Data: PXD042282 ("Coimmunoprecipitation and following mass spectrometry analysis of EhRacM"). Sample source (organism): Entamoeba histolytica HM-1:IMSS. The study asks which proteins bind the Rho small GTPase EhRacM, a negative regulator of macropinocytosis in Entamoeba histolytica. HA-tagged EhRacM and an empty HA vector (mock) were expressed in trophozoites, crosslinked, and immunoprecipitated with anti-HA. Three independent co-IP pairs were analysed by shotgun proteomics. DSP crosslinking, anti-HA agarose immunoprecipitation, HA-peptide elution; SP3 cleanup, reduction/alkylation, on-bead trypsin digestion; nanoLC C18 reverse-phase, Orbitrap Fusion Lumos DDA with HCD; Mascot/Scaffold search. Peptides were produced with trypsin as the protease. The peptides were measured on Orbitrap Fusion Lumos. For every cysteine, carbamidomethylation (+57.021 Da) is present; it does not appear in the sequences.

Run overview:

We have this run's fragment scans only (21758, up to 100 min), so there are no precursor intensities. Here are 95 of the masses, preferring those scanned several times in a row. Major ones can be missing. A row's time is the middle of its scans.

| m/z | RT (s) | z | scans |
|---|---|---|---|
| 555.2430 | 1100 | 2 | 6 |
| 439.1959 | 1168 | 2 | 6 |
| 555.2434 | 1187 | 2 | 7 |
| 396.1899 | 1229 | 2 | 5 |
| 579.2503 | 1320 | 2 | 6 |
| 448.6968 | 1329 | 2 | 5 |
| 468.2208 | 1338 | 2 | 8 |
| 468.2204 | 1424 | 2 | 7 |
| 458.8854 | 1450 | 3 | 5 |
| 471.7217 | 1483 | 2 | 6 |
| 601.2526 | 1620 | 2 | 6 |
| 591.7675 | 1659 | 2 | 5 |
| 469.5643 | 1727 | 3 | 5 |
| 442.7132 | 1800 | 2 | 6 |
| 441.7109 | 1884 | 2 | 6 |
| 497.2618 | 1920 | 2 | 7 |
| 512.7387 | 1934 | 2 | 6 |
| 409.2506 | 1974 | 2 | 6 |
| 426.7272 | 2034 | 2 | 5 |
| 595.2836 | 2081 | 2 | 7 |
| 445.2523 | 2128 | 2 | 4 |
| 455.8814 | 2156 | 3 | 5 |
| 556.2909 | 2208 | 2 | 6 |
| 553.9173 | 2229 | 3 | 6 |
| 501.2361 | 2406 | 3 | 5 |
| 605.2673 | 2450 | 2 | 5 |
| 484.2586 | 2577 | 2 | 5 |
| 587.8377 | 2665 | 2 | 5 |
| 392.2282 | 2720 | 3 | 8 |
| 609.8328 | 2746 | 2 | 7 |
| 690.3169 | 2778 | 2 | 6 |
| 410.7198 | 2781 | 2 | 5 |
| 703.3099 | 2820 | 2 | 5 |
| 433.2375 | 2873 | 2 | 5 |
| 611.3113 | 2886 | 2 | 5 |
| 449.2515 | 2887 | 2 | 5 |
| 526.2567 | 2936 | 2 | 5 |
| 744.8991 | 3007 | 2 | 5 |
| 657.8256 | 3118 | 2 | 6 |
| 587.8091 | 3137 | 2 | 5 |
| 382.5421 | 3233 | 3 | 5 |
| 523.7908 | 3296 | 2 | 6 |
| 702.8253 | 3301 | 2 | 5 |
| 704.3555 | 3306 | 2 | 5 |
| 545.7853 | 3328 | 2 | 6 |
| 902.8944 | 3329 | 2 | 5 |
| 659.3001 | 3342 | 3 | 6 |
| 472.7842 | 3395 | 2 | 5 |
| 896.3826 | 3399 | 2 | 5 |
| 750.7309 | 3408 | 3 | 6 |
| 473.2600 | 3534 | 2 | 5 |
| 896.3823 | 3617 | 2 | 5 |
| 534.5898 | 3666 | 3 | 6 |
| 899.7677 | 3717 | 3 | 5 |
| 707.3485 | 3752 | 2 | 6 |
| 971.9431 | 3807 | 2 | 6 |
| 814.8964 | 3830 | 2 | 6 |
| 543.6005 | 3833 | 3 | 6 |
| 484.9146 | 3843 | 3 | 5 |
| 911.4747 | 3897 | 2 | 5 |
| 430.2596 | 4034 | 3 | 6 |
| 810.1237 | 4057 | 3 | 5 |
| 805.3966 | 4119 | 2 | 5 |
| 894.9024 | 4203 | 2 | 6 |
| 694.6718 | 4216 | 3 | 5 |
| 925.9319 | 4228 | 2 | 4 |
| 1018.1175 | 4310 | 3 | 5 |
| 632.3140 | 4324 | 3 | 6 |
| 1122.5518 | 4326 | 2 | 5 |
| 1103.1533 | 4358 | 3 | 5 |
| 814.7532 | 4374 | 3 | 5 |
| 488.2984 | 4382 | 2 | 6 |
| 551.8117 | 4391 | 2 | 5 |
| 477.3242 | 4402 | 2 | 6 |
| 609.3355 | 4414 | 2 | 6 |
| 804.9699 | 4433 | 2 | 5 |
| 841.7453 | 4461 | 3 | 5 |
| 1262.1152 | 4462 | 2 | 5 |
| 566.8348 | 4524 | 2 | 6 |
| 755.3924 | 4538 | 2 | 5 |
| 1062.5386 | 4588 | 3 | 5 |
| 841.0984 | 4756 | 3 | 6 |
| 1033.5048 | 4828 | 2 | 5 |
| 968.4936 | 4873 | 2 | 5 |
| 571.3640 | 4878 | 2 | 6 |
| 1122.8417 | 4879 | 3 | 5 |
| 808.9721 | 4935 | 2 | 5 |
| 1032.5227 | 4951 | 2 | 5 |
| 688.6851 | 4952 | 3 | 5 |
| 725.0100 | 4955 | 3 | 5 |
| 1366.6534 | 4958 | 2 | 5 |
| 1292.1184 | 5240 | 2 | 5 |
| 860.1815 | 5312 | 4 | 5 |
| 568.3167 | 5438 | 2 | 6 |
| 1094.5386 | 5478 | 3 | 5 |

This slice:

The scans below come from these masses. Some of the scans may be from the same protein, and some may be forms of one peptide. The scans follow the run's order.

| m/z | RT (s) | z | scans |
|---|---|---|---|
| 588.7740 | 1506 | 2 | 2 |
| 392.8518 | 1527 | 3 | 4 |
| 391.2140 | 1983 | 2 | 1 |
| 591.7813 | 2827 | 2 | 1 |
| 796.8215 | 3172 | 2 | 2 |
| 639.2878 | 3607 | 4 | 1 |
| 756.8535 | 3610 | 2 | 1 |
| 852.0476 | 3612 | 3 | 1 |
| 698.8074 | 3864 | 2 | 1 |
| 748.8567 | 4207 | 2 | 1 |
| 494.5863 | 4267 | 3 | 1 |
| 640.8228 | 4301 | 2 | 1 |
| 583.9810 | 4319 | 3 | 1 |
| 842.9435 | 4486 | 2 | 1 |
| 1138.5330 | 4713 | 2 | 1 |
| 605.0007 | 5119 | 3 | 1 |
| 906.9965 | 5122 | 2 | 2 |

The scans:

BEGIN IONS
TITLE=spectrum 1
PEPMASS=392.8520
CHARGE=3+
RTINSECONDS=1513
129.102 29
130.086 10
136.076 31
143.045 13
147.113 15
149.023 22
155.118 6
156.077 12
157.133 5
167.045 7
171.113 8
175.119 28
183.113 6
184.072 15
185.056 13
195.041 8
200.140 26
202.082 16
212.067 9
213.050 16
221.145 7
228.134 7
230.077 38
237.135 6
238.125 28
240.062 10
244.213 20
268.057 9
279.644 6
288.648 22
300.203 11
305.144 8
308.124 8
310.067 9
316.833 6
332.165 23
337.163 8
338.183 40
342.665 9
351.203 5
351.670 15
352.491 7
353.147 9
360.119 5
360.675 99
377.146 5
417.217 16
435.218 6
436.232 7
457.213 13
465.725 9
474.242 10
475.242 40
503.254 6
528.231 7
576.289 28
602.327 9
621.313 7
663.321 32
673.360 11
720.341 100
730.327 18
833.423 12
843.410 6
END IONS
Explained peaks: y1+ = 175.119, y2+ = 338.183, y3+ = 475.242, y3++ = 238.125, y4+ = 576.289, y4++ = 288.648, y5+ = 663.321, y5++ = 332.165, y6+ = 720.341, y6++ = 360.675, y7+ = 833.423, y7++ = 417.217, y8++ = 474.242, b2+ = 230.077, y4-H2O++ = 279.644, y6-H2O++ = 351.670, y8-NH3++ = 465.725, b2-H2O+ = 212.067, b2-NH3+ = 213.050, a2+ = 202.082, int LG = 171.113, int NL-CO = 200.140, int NL = 228.134, immonium Y = 136.076
Best match: NDNLGSTHYR (high)

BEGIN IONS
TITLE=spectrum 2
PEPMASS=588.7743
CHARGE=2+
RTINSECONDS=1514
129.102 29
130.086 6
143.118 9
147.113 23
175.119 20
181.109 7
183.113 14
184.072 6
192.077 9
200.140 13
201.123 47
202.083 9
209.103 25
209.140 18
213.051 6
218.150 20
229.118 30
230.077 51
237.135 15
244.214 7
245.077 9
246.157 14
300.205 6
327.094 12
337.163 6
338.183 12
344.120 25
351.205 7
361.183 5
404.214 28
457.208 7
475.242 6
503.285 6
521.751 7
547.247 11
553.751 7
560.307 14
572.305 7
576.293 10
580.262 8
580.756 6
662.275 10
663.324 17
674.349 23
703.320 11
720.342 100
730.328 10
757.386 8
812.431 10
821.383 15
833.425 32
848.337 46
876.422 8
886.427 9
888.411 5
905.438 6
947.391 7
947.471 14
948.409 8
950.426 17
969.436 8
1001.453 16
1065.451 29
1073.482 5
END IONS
Same neutral mass as scan 1, at another charge and at about the same time. The peaks in common include that scan's b2+, y1+, y2+, y3+, y4+, y5+, y6+ and y7+.
Explained peaks: y1+ = 175.119, y2+ = 338.183, y3+ = 475.242, y4+ = 576.293, y5+ = 663.324, y6+ = 720.342, y7+ = 833.425, y8+ = 947.471, b2+ = 230.077, b3+ = 344.120, b4+ = 457.208, y6-NH3+ = 703.320, b2-NH3+ = 213.051, b3-NH3+ = 327.094, a2+ = 202.083, precursor-NH3++ = 580.262
Best match: NDNLGSTHYR (high)
Probable co-eluting peptide: IDEM(+15.99)NGVGEAK/2 at m/z 589.77, with y1+ = 147.113, y2+ = 218.150, b2+ = 229.118, y4+ = 404.214, y5+ = 503.285, y6+ = 560.307, y7+ = 674.349, y8+ = 821.383, y9+ = 950.426, y10+ = 1065.451

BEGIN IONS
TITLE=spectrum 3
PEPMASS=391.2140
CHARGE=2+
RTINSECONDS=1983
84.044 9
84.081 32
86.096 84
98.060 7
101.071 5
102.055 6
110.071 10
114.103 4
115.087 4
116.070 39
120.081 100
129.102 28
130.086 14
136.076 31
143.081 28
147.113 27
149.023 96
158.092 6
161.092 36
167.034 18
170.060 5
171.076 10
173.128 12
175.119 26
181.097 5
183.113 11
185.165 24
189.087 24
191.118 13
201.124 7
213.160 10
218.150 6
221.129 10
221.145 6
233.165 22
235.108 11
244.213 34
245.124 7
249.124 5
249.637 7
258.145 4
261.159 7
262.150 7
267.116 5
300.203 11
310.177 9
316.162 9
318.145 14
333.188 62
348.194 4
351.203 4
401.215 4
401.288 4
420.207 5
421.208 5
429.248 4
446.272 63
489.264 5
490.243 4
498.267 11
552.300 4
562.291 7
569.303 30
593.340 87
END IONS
Explained peaks: y1+ = 175.119, y2+ = 262.150, y3+ = 333.188, y4+ = 446.272, y5+ = 593.340, b2+ = 189.087, y1-NH3+ = 158.092, y2-NH3+ = 245.124, y3-NH3+ = 316.162, y4-NH3+ = 429.248, b2-H2O+ = 171.076, b3-H2O+ = 318.145, a2+ = 161.092, int TF-CO = 221.129, int FI-CO = 233.165, int TF = 249.124, int FI = 261.159, immonium L/I = 86.096, immonium F = 120.081
Best match: STFIASR (high)

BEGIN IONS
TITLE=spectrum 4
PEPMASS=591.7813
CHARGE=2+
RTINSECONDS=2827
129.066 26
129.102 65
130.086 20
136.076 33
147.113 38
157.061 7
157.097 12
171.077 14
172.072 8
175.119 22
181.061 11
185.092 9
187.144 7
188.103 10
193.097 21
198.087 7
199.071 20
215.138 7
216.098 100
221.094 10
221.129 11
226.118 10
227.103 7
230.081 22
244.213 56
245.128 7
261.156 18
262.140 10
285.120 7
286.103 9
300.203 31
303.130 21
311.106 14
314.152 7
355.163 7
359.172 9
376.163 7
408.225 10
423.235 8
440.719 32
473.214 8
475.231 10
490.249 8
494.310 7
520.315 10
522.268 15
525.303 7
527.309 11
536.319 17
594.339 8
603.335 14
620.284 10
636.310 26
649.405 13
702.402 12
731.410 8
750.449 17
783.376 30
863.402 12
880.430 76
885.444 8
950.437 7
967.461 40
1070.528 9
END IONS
Explained peaks: y1+ = 147.113, y2+ = 261.156, y3+ = 408.225, y4+ = 522.268, y5+ = 636.310, y6+ = 783.376, y7+ = 880.430, y7++ = 440.719, y8+ = 967.461, b2+ = 216.098, b3+ = 303.130, y1-H2O+ = 129.102, y1-NH3+ = 130.086, y7-NH3+ = 863.402, y8-NH3+ = 950.437, y8-H2O++ = 475.231, b2-H2O+ = 198.087, b2-NH3+ = 199.071, b3-H2O+ = 285.120, b3-NH3+ = 286.103, a2+ = 188.103, int SP-CO = 157.097, int SP = 185.092, int PF = 245.128, int PFN = 359.172, int FNN = 376.163, int PFNN = 473.214, int PFNNF = 620.284
Best match: TNSPFNNFNK (high)

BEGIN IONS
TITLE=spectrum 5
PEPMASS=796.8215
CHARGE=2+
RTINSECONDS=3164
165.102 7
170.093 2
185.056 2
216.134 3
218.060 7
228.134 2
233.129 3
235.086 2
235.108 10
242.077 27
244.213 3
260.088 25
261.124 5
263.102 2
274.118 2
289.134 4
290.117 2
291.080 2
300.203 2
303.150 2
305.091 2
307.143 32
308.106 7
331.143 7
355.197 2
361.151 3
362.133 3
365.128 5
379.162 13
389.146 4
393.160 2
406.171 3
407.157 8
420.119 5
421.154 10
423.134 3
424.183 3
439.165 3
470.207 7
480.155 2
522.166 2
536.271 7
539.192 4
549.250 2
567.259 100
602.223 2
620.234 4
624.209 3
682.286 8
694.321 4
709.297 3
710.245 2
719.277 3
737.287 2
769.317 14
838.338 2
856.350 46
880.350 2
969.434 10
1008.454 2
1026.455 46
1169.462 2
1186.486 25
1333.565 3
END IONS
Explained peaks: y2+ = 307.143, y3+ = 470.207, y4+ = 567.259, y5+ = 682.286, y6+ = 769.317, y7+ = 856.350, y8+ = 969.434, y9+ = 1026.455, y10+ = 1186.486, y11+ = 1333.565, b3+ = 260.088, b4+ = 407.157, b6+ = 624.209, b7+ = 737.287, y2-H2O+ = 289.134, y2-NH3+ = 290.117, y4-H2O+ = 549.250, y7-H2O+ = 838.338, y9-H2O+ = 1008.454, y10-NH3+ = 1169.462, b3-H2O+ = 242.077, b4-H2O+ = 389.146, b7-H2O+ = 719.277, a4+ = 379.162, a7+ = 709.297, int CG = 218.060, int PY-CO = 233.129, int DF-CO = 235.108, int PY = 261.124, int DF = 263.102, int FC = 308.106, int CGL = 331.143, int FCG = 365.128, int PYC = 421.154, int DFC = 423.134, int DFCG = 480.155
Best match: GSDFCGLSSDPYCK (high)

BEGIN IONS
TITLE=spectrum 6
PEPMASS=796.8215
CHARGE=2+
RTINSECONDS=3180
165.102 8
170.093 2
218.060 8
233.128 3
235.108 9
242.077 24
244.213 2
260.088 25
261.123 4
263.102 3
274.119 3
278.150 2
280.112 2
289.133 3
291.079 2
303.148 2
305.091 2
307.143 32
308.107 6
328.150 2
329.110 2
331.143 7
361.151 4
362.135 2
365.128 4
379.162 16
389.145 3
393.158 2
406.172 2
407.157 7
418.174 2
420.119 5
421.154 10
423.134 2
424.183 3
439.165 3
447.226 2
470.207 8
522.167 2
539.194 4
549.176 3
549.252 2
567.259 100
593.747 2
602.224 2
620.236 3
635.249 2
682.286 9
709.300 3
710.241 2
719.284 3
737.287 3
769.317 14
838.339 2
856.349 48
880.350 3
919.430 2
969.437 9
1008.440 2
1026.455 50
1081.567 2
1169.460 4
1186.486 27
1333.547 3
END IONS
The same precursor as scan 5 and at about the same time. Shared peaks include scan 5's y4+, y5+, y6+, y7+, y8+, y9+, y10+ and y11+.
Explained peaks: y2+ = 307.143, y3+ = 470.207, y4+ = 567.259, y5+ = 682.286, y6+ = 769.317, y7+ = 856.349, y8+ = 969.437, y9+ = 1026.455, y10+ = 1186.486, y10++ = 593.747, y11+ = 1333.547, b3+ = 260.088, b4+ = 407.157, b7+ = 737.287, y2-H2O+ = 289.133, y4-H2O+ = 549.252, y7-H2O+ = 838.339, y9-H2O+ = 1008.440, y10-NH3+ = 1169.460, b3-H2O+ = 242.077, b4-H2O+ = 389.145, b5-H2O+ = 549.176, b7-H2O+ = 719.284, a4+ = 379.162, a7+ = 709.300, int CG = 218.060, int PY-CO = 233.128, int DF-CO = 235.108, int PY = 261.123, int DF = 263.102, int FC-CO = 280.112, int FC = 308.107, int CGL = 331.143, int FCG = 365.128, int CGLS = 418.174, int PYC = 421.154, int DFC = 423.134
Best match: GSDFCGLSSDPYCK (high)

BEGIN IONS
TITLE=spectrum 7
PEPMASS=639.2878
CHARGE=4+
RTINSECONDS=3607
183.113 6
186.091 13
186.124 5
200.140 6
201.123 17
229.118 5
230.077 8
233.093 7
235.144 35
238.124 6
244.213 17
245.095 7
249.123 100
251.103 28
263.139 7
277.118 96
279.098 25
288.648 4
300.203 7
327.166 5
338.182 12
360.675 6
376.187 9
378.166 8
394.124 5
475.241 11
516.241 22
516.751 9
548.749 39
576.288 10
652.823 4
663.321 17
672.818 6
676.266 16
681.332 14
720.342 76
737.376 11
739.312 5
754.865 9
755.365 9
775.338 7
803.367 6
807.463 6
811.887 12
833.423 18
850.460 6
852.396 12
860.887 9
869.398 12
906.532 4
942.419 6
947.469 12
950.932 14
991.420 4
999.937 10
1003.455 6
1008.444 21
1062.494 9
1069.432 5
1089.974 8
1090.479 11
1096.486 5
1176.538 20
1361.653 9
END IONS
Against scan 1, this peptide measures about 1377.59 Da heavier. Recurring here: scan 1's y3+, y3++, y4+, y4++, y5+, y6+, y6++ and y7+.
Explained peaks: y2+ = 338.182, y3+ = 475.241, y3++ = 238.124, y4+ = 576.288, y4++ = 288.648, y5+ = 663.321, y6+ = 720.342, y6++ = 360.675, y7+ = 833.423, y8+ = 947.469, y9+ = 1062.494, y10+ = 1176.538, y11++ = 652.823, y12+ = 1361.653, y12++ = 681.332, y13++ = 754.865, y14++ = 811.887, y15++ = 869.398, y16++ = 950.932, y17++ = 1008.444, y18++ = 1089.974, b2+ = 277.118, b3+ = 376.187, y12-NH3++ = 672.818, y14-NH3++ = 803.367, y15-NH3++ = 860.887, y16-NH3++ = 942.419, y17-NH3++ = 999.937, a2+ = 249.123, int GK = 186.124, int EV-CO = 201.123, int EV = 229.118, int DN = 230.077, int VY-CO = 235.144, int YD-CO = 251.103, int VY = 263.139, int YD = 279.098, int VYD = 378.166, int DYD = 394.124, y13++ isotope = 755.365, y18++ isotope = 1090.479
Best match: FEVYDYDNFGKNDNLGSTHYR (high)
Probable co-eluting peptide: VACHGIVLTNLEDKDIVCPEDR/4 at m/z 639.07, with y4+ = 516.241, b7+ = 737.376, y6+ = 775.338, b8+ = 850.460, y8+ = 1003.455

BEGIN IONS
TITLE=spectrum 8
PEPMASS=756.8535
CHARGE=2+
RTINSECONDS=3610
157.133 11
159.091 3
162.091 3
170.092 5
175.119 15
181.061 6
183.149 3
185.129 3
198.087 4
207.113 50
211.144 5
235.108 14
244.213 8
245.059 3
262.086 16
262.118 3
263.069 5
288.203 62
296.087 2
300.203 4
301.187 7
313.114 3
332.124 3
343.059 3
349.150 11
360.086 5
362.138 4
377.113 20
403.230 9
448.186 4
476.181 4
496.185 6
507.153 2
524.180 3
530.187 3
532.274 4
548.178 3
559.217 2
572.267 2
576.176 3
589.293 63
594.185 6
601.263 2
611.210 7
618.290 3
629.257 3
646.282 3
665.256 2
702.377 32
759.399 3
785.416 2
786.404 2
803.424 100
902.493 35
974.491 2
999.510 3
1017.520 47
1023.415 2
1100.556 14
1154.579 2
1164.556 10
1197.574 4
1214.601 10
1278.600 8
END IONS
Explained peaks: y1+ = 175.119, y2+ = 288.203, y3+ = 403.230, y4+ = 532.274, y5+ = 589.293, y6+ = 702.377, y7+ = 803.424, y8+ = 902.493, y9+ = 1017.520, y10+ = 1164.556, y11+ = 1278.600, b2+ = 235.108, b3+ = 349.150, b4+ = 496.185, b5+ = 611.210, y5-NH3+ = 572.267, y7-H2O+ = 785.416, y7-NH3+ = 786.404, y9-H2O+ = 999.510, y10-CH4SO+ = 1100.556, y11-CH4SO+ = 1214.601, b3-NH3+ = 332.124, b5-NH3+ = 594.185, b6-CH4SO+ = 646.282, a2+ = 207.113, int NM(+15.99) = 262.086, int FN = 262.118, int M(+15.99)D = 263.069, int M(+15.99)DV = 362.138, int NM(+15.99)D = 377.113, int NM(+15.99)DV = 476.181, int FNM(+15.99)D = 524.180
Best match: SFNM(+15.99)DVTIGEDLR (high)

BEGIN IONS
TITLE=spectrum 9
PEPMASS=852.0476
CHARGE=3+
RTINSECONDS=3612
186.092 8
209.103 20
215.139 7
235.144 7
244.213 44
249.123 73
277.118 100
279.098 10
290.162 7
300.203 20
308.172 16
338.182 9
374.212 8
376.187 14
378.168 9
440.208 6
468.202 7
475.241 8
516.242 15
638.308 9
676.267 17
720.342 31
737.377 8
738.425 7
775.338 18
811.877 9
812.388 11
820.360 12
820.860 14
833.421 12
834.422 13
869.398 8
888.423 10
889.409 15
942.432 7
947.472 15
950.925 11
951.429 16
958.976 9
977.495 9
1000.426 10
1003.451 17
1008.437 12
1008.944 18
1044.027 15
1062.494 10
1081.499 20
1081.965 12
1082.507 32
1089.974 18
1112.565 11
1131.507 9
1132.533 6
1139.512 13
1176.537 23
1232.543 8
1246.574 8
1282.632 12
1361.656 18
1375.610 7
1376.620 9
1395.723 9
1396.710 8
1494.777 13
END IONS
The same neutral mass as scan 7, in a different charge state and at about the same time. Recurring here: that scan's y9+, y10+, y12+, y14++, y15++, y16++, y17++ and y18++.
Explained peaks: y2+ = 338.182, y3+ = 475.241, y6+ = 720.342, y7+ = 833.421, y8+ = 947.472, y9+ = 1062.494, y10+ = 1176.537, y12+ = 1361.656, y14++ = 811.877, y15++ = 869.398, y16++ = 950.925, y17++ = 1008.437, y18++ = 1089.974, y19++ = 1139.512, b2+ = 277.118, b3+ = 376.187, a2+ = 249.123, int YD = 279.098, int VYD = 378.168, y16++ isotope = 951.429, y17++ isotope = 1008.944
Best match: FEVYDYDNFGKNDNLGSTHYR (high)

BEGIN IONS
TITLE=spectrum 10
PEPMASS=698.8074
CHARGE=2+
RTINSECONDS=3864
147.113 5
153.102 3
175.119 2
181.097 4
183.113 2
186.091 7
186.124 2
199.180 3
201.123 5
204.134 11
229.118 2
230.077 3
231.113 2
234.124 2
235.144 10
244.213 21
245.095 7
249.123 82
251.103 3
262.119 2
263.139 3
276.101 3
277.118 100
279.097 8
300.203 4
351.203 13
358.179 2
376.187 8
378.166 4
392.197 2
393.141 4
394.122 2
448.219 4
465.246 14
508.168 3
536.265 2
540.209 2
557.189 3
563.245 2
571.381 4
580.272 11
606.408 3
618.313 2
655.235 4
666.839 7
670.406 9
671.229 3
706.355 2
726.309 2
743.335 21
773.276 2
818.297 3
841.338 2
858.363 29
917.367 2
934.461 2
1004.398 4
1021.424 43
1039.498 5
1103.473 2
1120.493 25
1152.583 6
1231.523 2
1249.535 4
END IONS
Compared with scan 9, this peptide measures about 1157.52 Da lighter. Recurring here: scan 9's b2+ and b3+. Shifted by that mass: scan 9's y12+ to 204.134 (y2+ here).
Explained peaks: y1+ = 147.113, y2+ = 204.134, y3+ = 351.203, y4+ = 465.246, y5+ = 580.272, y6+ = 743.335, y7+ = 858.363, y8+ = 1021.424, y9+ = 1120.493, y10+ = 1249.535, b2+ = 277.118, b3+ = 376.187, y2-H2O+ = 186.124, y4-NH3+ = 448.219, y5-NH3+ = 563.245, y6-NH3+ = 726.309, y7-NH3+ = 841.338, y8-NH3+ = 1004.398, y9-NH3+ = 1103.473, y10-H2O+ = 1231.523, b3-H2O+ = 358.179, a2+ = 249.123, int EV-CO = 201.123, int EV = 229.118, int DN = 230.077, int NF-CO = 234.124, int VY-CO = 235.144, int YD-CO = 251.103, int NF = 262.119, int VY = 263.139, int YD = 279.097, int VYD = 378.166, int YDN = 393.141, int DYD = 394.122, int DYDN = 508.168, int YDNF = 540.209, int YDYD = 557.189
Best match: FEVYDYDNFGK (high)

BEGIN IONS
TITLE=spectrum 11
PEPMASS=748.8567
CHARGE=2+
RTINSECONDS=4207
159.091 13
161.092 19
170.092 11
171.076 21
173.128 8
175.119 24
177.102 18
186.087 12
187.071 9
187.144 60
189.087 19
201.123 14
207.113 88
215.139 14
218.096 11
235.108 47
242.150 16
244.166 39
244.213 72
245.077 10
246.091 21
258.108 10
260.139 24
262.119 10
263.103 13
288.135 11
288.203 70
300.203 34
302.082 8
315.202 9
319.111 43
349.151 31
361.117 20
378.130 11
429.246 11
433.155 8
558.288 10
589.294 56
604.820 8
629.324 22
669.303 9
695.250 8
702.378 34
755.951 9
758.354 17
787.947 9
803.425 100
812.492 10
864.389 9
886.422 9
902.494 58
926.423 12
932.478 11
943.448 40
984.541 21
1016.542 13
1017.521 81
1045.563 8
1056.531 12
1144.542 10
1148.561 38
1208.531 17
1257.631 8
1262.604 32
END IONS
Against scan 8, this peptide measures about 15.99 Da lighter. Shared peaks include that scan's b3+, y1+, y2+, y5+, y6+, y7+, y8+ and y9+. Moved by the same mass: that scan's y10+ to 1148.561, y11+ to 1262.604.
Explained peaks: y1+ = 175.119, y2+ = 288.203, y5+ = 589.294, y6+ = 702.378, y7+ = 803.425, y8+ = 902.494, y9+ = 1017.521, y10+ = 1148.561, y11+ = 1262.604, b2+ = 235.108, b3+ = 349.151, a2+ = 207.113, int VT-CO = 173.128, int GE = 187.071, int TI-CO = 187.144, int VT = 201.123, int TI = 215.139, int NM-CO = 218.096, int ED = 245.077, int NM = 246.091, int FN = 262.119, int NMD = 361.117
Best match: SFNMDVTIGEDLR (high)

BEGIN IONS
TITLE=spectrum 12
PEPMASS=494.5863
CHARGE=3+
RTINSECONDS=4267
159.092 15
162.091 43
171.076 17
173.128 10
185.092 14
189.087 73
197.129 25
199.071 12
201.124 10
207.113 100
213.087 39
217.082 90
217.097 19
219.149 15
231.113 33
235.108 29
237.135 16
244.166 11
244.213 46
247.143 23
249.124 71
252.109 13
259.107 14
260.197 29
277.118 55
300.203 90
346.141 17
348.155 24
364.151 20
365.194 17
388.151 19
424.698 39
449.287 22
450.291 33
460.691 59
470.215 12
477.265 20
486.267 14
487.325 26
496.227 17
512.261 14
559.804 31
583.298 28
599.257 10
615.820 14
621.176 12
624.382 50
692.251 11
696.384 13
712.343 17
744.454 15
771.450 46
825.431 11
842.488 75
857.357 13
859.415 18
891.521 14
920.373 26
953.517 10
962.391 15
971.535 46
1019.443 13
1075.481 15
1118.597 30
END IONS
Explained peaks: y2+ = 260.197, y4+ = 487.325, y4++ = 244.166, y5+ = 624.382, y6+ = 771.450, y7+ = 842.488, y8+ = 971.535, y8++ = 486.267, y9+ = 1118.597, y9++ = 559.804, b2+ = 235.108, b3+ = 364.151, y8-H2O+ = 953.517, y8-H2O++ = 477.265, b2-H2O+ = 217.097, b3-H2O+ = 346.141, a2+ = 207.113, int FEA = 348.155, int HNL = 365.194, int AFHN = 470.215, int FHNL = 512.261
Best match: FSEFEAFHNLIK (high)

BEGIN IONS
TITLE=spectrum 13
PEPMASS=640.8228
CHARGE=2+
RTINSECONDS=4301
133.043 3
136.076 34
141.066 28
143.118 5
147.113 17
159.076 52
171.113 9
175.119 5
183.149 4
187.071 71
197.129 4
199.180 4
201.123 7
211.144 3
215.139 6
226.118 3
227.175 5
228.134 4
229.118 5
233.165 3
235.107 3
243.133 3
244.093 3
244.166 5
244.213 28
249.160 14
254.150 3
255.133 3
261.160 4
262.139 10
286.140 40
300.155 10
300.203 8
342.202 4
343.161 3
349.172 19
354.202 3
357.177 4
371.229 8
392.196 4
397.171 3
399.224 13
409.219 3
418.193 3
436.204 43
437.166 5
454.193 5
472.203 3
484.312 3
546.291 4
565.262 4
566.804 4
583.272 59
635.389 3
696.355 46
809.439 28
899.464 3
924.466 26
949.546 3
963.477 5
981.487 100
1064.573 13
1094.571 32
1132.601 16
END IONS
Explained peaks: y1+ = 147.113, y2+ = 262.139, y3+ = 349.172, y4+ = 436.204, y5+ = 583.272, y6+ = 696.355, y7+ = 809.439, y8+ = 924.466, y9+ = 981.487, y10+ = 1094.571, b2+ = 187.071, b3+ = 300.155, b4+ = 357.177, b5+ = 472.203, y4-H2O+ = 418.193, y5-H2O+ = 565.262, y9-H2O+ = 963.477, b5-H2O+ = 454.193, a2+ = 159.076, int LG-CO = 143.118, int LG = 171.113, int LL-CO = 199.180, int DL-CO = 201.123, int EL-CO = 215.139, int LL = 227.175, int DL = 229.118, int LF-CO = 233.165, int FS = 235.107, int EL = 243.133, int LF = 261.160, int LGD = 286.140, int DLL = 342.202, int LGDL = 399.224, int FSSD = 437.166
Best match: GELGDLLFSSDK (high)

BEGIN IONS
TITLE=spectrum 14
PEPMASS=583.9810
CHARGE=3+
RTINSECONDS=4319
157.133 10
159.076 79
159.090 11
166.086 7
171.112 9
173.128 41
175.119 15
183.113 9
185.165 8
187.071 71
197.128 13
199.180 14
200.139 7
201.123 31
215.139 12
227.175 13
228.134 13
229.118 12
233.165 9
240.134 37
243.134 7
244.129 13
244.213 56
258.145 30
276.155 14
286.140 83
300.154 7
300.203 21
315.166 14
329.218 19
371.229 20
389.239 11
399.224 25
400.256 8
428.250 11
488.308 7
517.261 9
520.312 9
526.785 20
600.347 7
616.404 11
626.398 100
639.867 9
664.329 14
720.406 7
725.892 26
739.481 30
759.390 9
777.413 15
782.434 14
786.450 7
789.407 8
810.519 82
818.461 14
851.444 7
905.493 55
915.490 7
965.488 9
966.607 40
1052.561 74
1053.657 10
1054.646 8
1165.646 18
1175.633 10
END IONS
Against scan 13, the neutral mass is about 469.29 Da heavier. The peaks in common include scan 13's b2+ and b3+. Shifted by that mass: scan 13's y1+ to 616.404 (y5+ here), y3+ to 818.461 (y7+ here), y4+ to 905.493 (y8+ here), y5+ to 1052.561 (y9+ here), y6+ to 1165.646 (y10+ here).
Explained peaks: y2+ = 276.155, y3+ = 389.239, y4+ = 488.308, y5+ = 616.404, y7+ = 818.461, y8+ = 905.493, y9+ = 1052.561, y9++ = 526.785, y10+ = 1165.646, y11++ = 639.867, y13++ = 725.892, y14++ = 782.434, b2+ = 187.071, b3+ = 300.154, y2-H2O+ = 258.145, y3-H2O+ = 371.229, a2+ = 159.076, int LGD = 286.140, int LGDL = 399.224
Best match: GELGDLLFSSDKVIEK (high)

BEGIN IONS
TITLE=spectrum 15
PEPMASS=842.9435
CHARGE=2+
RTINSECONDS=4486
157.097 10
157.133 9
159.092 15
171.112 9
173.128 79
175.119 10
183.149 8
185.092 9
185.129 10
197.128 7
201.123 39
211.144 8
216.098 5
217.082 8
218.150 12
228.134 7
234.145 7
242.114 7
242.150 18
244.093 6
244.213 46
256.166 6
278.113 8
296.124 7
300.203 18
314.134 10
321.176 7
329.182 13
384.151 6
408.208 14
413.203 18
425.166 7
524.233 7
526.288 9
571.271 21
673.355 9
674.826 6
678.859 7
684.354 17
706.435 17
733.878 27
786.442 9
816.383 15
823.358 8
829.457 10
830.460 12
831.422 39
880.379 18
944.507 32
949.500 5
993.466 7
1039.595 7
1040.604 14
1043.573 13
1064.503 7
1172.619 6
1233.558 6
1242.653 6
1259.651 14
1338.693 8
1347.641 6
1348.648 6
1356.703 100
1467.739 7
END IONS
Explained peaks: y2+ = 234.145, y3+ = 321.176, y4+ = 408.208, y5+ = 571.271, y6+ = 684.354, y7+ = 831.422, y8+ = 944.507, y9+ = 1043.573, y10+ = 1172.619, y11+ = 1259.651, y12+ = 1356.703, y12++ = 678.859, b2+ = 201.123, b3+ = 329.182, y12-H2O+ = 1338.693, y13-NH3+ = 1467.739, y13-H2O++ = 733.878, a2+ = 173.128, int PS-CO = 157.097, int PS = 185.092, int SE = 217.082, int PSE-H2O = 296.124, int PSE = 314.134, int PSEV = 413.203, int YSSS = 425.166, int PSEVI = 526.288, int PSEVIF = 673.355
Best match: SLQPSEVIFLYSSSK (high)
Probable co-eluting peptide: GLAVM(+15.99)NTFGPDNIIAIGGGSAM(+15.99)DAAK/3 at m/z 841.74, with b2+ = 171.112, y2+ = 218.150, b3+ = 242.150, y9+ = 823.358, y10+ = 880.379, y11+ = 993.466, y12+ = 1064.503, b12+ = 1233.558

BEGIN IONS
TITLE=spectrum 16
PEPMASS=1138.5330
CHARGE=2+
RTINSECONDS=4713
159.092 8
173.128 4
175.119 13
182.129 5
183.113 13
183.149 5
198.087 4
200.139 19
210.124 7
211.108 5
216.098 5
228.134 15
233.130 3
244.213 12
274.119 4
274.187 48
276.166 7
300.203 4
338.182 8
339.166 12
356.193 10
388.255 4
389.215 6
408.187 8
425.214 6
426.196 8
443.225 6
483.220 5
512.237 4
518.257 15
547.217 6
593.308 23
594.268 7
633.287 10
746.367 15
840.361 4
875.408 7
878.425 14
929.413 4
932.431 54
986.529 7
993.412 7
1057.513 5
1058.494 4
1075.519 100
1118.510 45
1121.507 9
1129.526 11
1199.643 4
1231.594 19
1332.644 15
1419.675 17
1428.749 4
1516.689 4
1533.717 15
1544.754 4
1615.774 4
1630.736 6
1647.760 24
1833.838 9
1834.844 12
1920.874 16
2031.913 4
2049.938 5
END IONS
Explained peaks: y1+ = 175.119, y2+ = 274.187, y3+ = 389.215, y4+ = 518.257, y5+ = 633.287, y6+ = 746.367, y7+ = 875.408, y8+ = 932.431, y9+ = 1118.510, y10+ = 1231.594, y11+ = 1332.644, y12+ = 1419.675, y13+ = 1533.717, y14+ = 1647.760, y15+ = 1833.838, y16+ = 1920.874, b2+ = 228.134, b3+ = 356.193, b4+ = 443.225, y13-NH3+ = 1516.689, y14-NH3+ = 1630.736, y17-NH3+ = 2031.913, b2-H2O+ = 210.124, b2-NH3+ = 211.108, b3-H2O+ = 338.182, b3-NH3+ = 339.166, b4-H2O+ = 425.214, b4-NH3+ = 426.196, b7-NH3+ = 840.361, a2+ = 200.139, precursor-H2O++ = 1129.526, int QS-H2O = 198.087, int QS = 216.098, int SW = 274.119, immonium W = 159.092, y15+ isotope = 1834.844
Best match: QVQSWNNSTLWGELDEDVR (high)

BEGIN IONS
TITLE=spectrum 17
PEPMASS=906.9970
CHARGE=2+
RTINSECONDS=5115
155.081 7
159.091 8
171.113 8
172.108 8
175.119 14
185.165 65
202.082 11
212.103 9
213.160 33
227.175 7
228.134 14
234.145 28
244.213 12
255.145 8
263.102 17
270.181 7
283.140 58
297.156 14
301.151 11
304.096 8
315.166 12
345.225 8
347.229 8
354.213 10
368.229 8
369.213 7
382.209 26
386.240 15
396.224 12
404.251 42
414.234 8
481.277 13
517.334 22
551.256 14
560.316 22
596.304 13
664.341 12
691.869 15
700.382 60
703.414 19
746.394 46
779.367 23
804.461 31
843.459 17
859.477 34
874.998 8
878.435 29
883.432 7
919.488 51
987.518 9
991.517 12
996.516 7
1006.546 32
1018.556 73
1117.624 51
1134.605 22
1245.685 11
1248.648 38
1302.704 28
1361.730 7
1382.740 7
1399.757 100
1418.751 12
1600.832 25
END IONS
Explained peaks: y2+ = 234.145, y3+ = 347.229, y4+ = 404.251, y5+ = 517.334, y6+ = 703.414, y7+ = 804.461, y8+ = 919.488, y9+ = 1018.556, y10+ = 1117.624, y11+ = 1245.685, y12+ = 1302.704, y13+ = 1399.757, y13++ = 700.382, y16+ = 1600.832, b2+ = 213.160, b3+ = 270.181, b5+ = 414.234, y4-H2O+ = 386.240, y13-NH3+ = 1382.740, y13-NH3++ = 691.869, b5-H2O+ = 396.224, b11-H2O+ = 991.517, a2+ = 185.165, int PG = 155.081, int LG = 171.113, int GGS = 202.082, int QV = 228.134, int PGQ = 283.140, int LGGS = 315.166, int PGQV = 382.209, int PGQVV = 481.277, int PGQVVD = 596.304, immonium W = 159.091
Best match: VLGGSPGQVVDTWLGLSK (high)

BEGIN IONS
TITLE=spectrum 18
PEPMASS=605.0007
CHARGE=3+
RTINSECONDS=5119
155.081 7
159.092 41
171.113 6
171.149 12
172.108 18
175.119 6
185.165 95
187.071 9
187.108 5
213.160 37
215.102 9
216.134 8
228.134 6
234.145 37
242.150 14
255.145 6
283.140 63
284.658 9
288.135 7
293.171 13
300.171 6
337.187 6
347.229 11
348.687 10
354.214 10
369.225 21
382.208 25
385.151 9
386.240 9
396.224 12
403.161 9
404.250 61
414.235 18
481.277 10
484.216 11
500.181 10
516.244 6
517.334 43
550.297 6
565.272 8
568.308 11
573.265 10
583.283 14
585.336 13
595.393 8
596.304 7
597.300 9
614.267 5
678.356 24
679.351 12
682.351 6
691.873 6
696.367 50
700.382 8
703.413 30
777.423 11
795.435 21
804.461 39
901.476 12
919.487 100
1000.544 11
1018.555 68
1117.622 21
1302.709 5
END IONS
The same neutral mass as scan 17, at another charge and at about the same time. Recurring here: that scan's y5+, y6+, y7+, y8+, y9+, y10+, y12+ and y13++.
Explained peaks: y2+ = 234.145, y3+ = 347.229, y4+ = 404.250, y5+ = 517.334, y6+ = 703.413, y7+ = 804.461, y8+ = 919.487, y9+ = 1018.555, y10+ = 1117.622, y12+ = 1302.709, y13++ = 700.382, b2+ = 213.160, b5+ = 414.235, b7+ = 568.308, b8+ = 696.367, b9+ = 795.435, y2-H2O+ = 216.134, y4-H2O+ = 386.240, y8-H2O+ = 901.476, y9-H2O+ = 1000.544, y13-NH3++ = 691.873, b5-H2O+ = 396.224, b7-H2O+ = 550.297, b8-H2O+ = 678.356, b9-H2O+ = 777.423, a2+ = 185.165, int PG = 155.081, int LG = 171.113, int VD-CO = 187.108, int VD = 215.102, int QV = 228.134, int PGQ = 283.140, int TW = 288.135, int WL = 300.171, int PGQV = 382.208, int DTW-H2O = 385.151, int DTW = 403.161, int PGQVV = 481.277, int DTWL = 516.244, int PGQVVD = 596.304, immonium W = 159.092
Best match: VLGGSPGQVVDTWLGLSK (high)

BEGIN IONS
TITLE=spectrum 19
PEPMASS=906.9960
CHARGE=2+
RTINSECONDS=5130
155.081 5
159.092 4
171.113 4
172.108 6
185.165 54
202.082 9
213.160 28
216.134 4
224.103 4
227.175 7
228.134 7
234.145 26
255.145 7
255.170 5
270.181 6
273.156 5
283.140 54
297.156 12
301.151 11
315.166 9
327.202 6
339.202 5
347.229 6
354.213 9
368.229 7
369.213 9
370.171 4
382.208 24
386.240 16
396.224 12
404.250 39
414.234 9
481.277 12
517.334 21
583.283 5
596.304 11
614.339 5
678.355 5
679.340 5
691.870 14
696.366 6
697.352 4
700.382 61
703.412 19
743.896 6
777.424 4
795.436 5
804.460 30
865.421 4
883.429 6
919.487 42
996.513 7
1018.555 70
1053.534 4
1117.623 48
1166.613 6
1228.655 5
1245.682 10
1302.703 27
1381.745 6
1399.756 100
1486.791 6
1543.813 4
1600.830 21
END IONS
Same precursor as scan 17 and at about the same time. The peaks in common include scan 17's y8+, y9+, y10+, y11+, y12+, y13+, y13++ and y16+.
Explained peaks: y2+ = 234.145, y3+ = 347.229, y4+ = 404.250, y5+ = 517.334, y6+ = 703.412, y7+ = 804.460, y8+ = 919.487, y9+ = 1018.555, y10+ = 1117.623, y11+ = 1245.682, y12+ = 1302.703, y13+ = 1399.756, y13++ = 700.382, y14+ = 1486.791, y14++ = 743.896, y15+ = 1543.813, y16+ = 1600.830, b2+ = 213.160, b3+ = 270.181, b4+ = 327.202, b5+ = 414.234, b8+ = 696.366, b9+ = 795.436, y2-H2O+ = 216.134, y4-H2O+ = 386.240, y11-NH3+ = 1228.655, y11-H2O++ = 614.339, y13-H2O+ = 1381.745, y13-NH3++ = 691.870, b5-H2O+ = 396.224, b8-H2O+ = 678.355, b8-NH3+ = 679.340, b9-H2O+ = 777.424, a2+ = 185.165, int PG = 155.081, int LG = 171.113, int GGS = 202.082, int QV = 228.134, int PGQ = 283.140, int LGGS = 315.166, int SPGQ = 370.171, int PGQV = 382.208, int PGQVV = 481.277, int PGQVVD = 596.304, immonium W = 159.092
Best match: VLGGSPGQVVDTWLGLSK (high)

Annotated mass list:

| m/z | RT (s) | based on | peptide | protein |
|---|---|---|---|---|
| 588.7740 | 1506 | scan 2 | NDNLGSTHYR | C2 domain containing protein (C4M344) |
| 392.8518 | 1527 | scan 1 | NDNLGSTHYR | C2 domain containing protein (C4M344) |
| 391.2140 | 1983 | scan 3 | STFIASR | Proteasome assembly chaperone 2 (C4M2F8) |
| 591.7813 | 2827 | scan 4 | TNSPFNNFNK | Proteasome assembly chaperone 2 (C4M2F8) |
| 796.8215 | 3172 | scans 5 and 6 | GSDFCGLSSDPYCK | C2 domain containing protein (C4M344) |
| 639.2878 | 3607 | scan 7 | FEVYDYDNFGKNDNLGSTHYR | C2 domain containing protein (C4M344) |
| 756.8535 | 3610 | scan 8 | SFNM(+15.99)DVTIGEDLR | C2 domain containing protein (C4M344) |
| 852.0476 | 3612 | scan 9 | FEVYDYDNFGKNDNLGSTHYR | C2 domain containing protein (C4M344) |
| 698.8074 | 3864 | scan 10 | FEVYDYDNFGK | C2 domain containing protein (C4M344) |
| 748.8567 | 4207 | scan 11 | SFNMDVTIGEDLR | C2 domain containing protein (C4M344) |
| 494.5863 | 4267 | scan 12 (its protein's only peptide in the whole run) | FSEFEAFHNLIK | PX domain-containing protein (C4LVP1) (rests on one peptide) |
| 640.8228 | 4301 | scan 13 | GELGDLLFSSDK | Proteasome assembly chaperone 2 (C4M2F8) |
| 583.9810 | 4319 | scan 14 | GELGDLLFSSDKVIEK | Proteasome assembly chaperone 2 (C4M2F8) |
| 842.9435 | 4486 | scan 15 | SLQPSEVIFLYSSSK | Proteasome assembly chaperone 2 (C4M2F8) |
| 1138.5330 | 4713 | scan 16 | QVQSWNNSTLWGELDEDVR | Proteasome assembly chaperone 2 (C4M2F8) |
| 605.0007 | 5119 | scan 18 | VLGGSPGQVVDTWLGLSK | C2 domain containing protein (C4M344) |
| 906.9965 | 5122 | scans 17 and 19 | VLGGSPGQVVDTWLGLSK | C2 domain containing protein (C4M344) |

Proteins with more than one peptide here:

- Scans 1, 2, 5, 6, 7, 8, 9, 10, 11, 17, 18 and 19: 6 peptides of C2 domain containing protein (EHI_059860, C4M344). These scans cover residues 16-29 and 53-104 of its 208 residues.
- Scans 3, 4, 13, 14, 15 and 16: 6 peptides of Proteasome assembly chaperone 2 (EHI_040290, C4M2F8). These scans cover residues 3-12, 83-89, 103-133 and 186-204 of its 208 residues.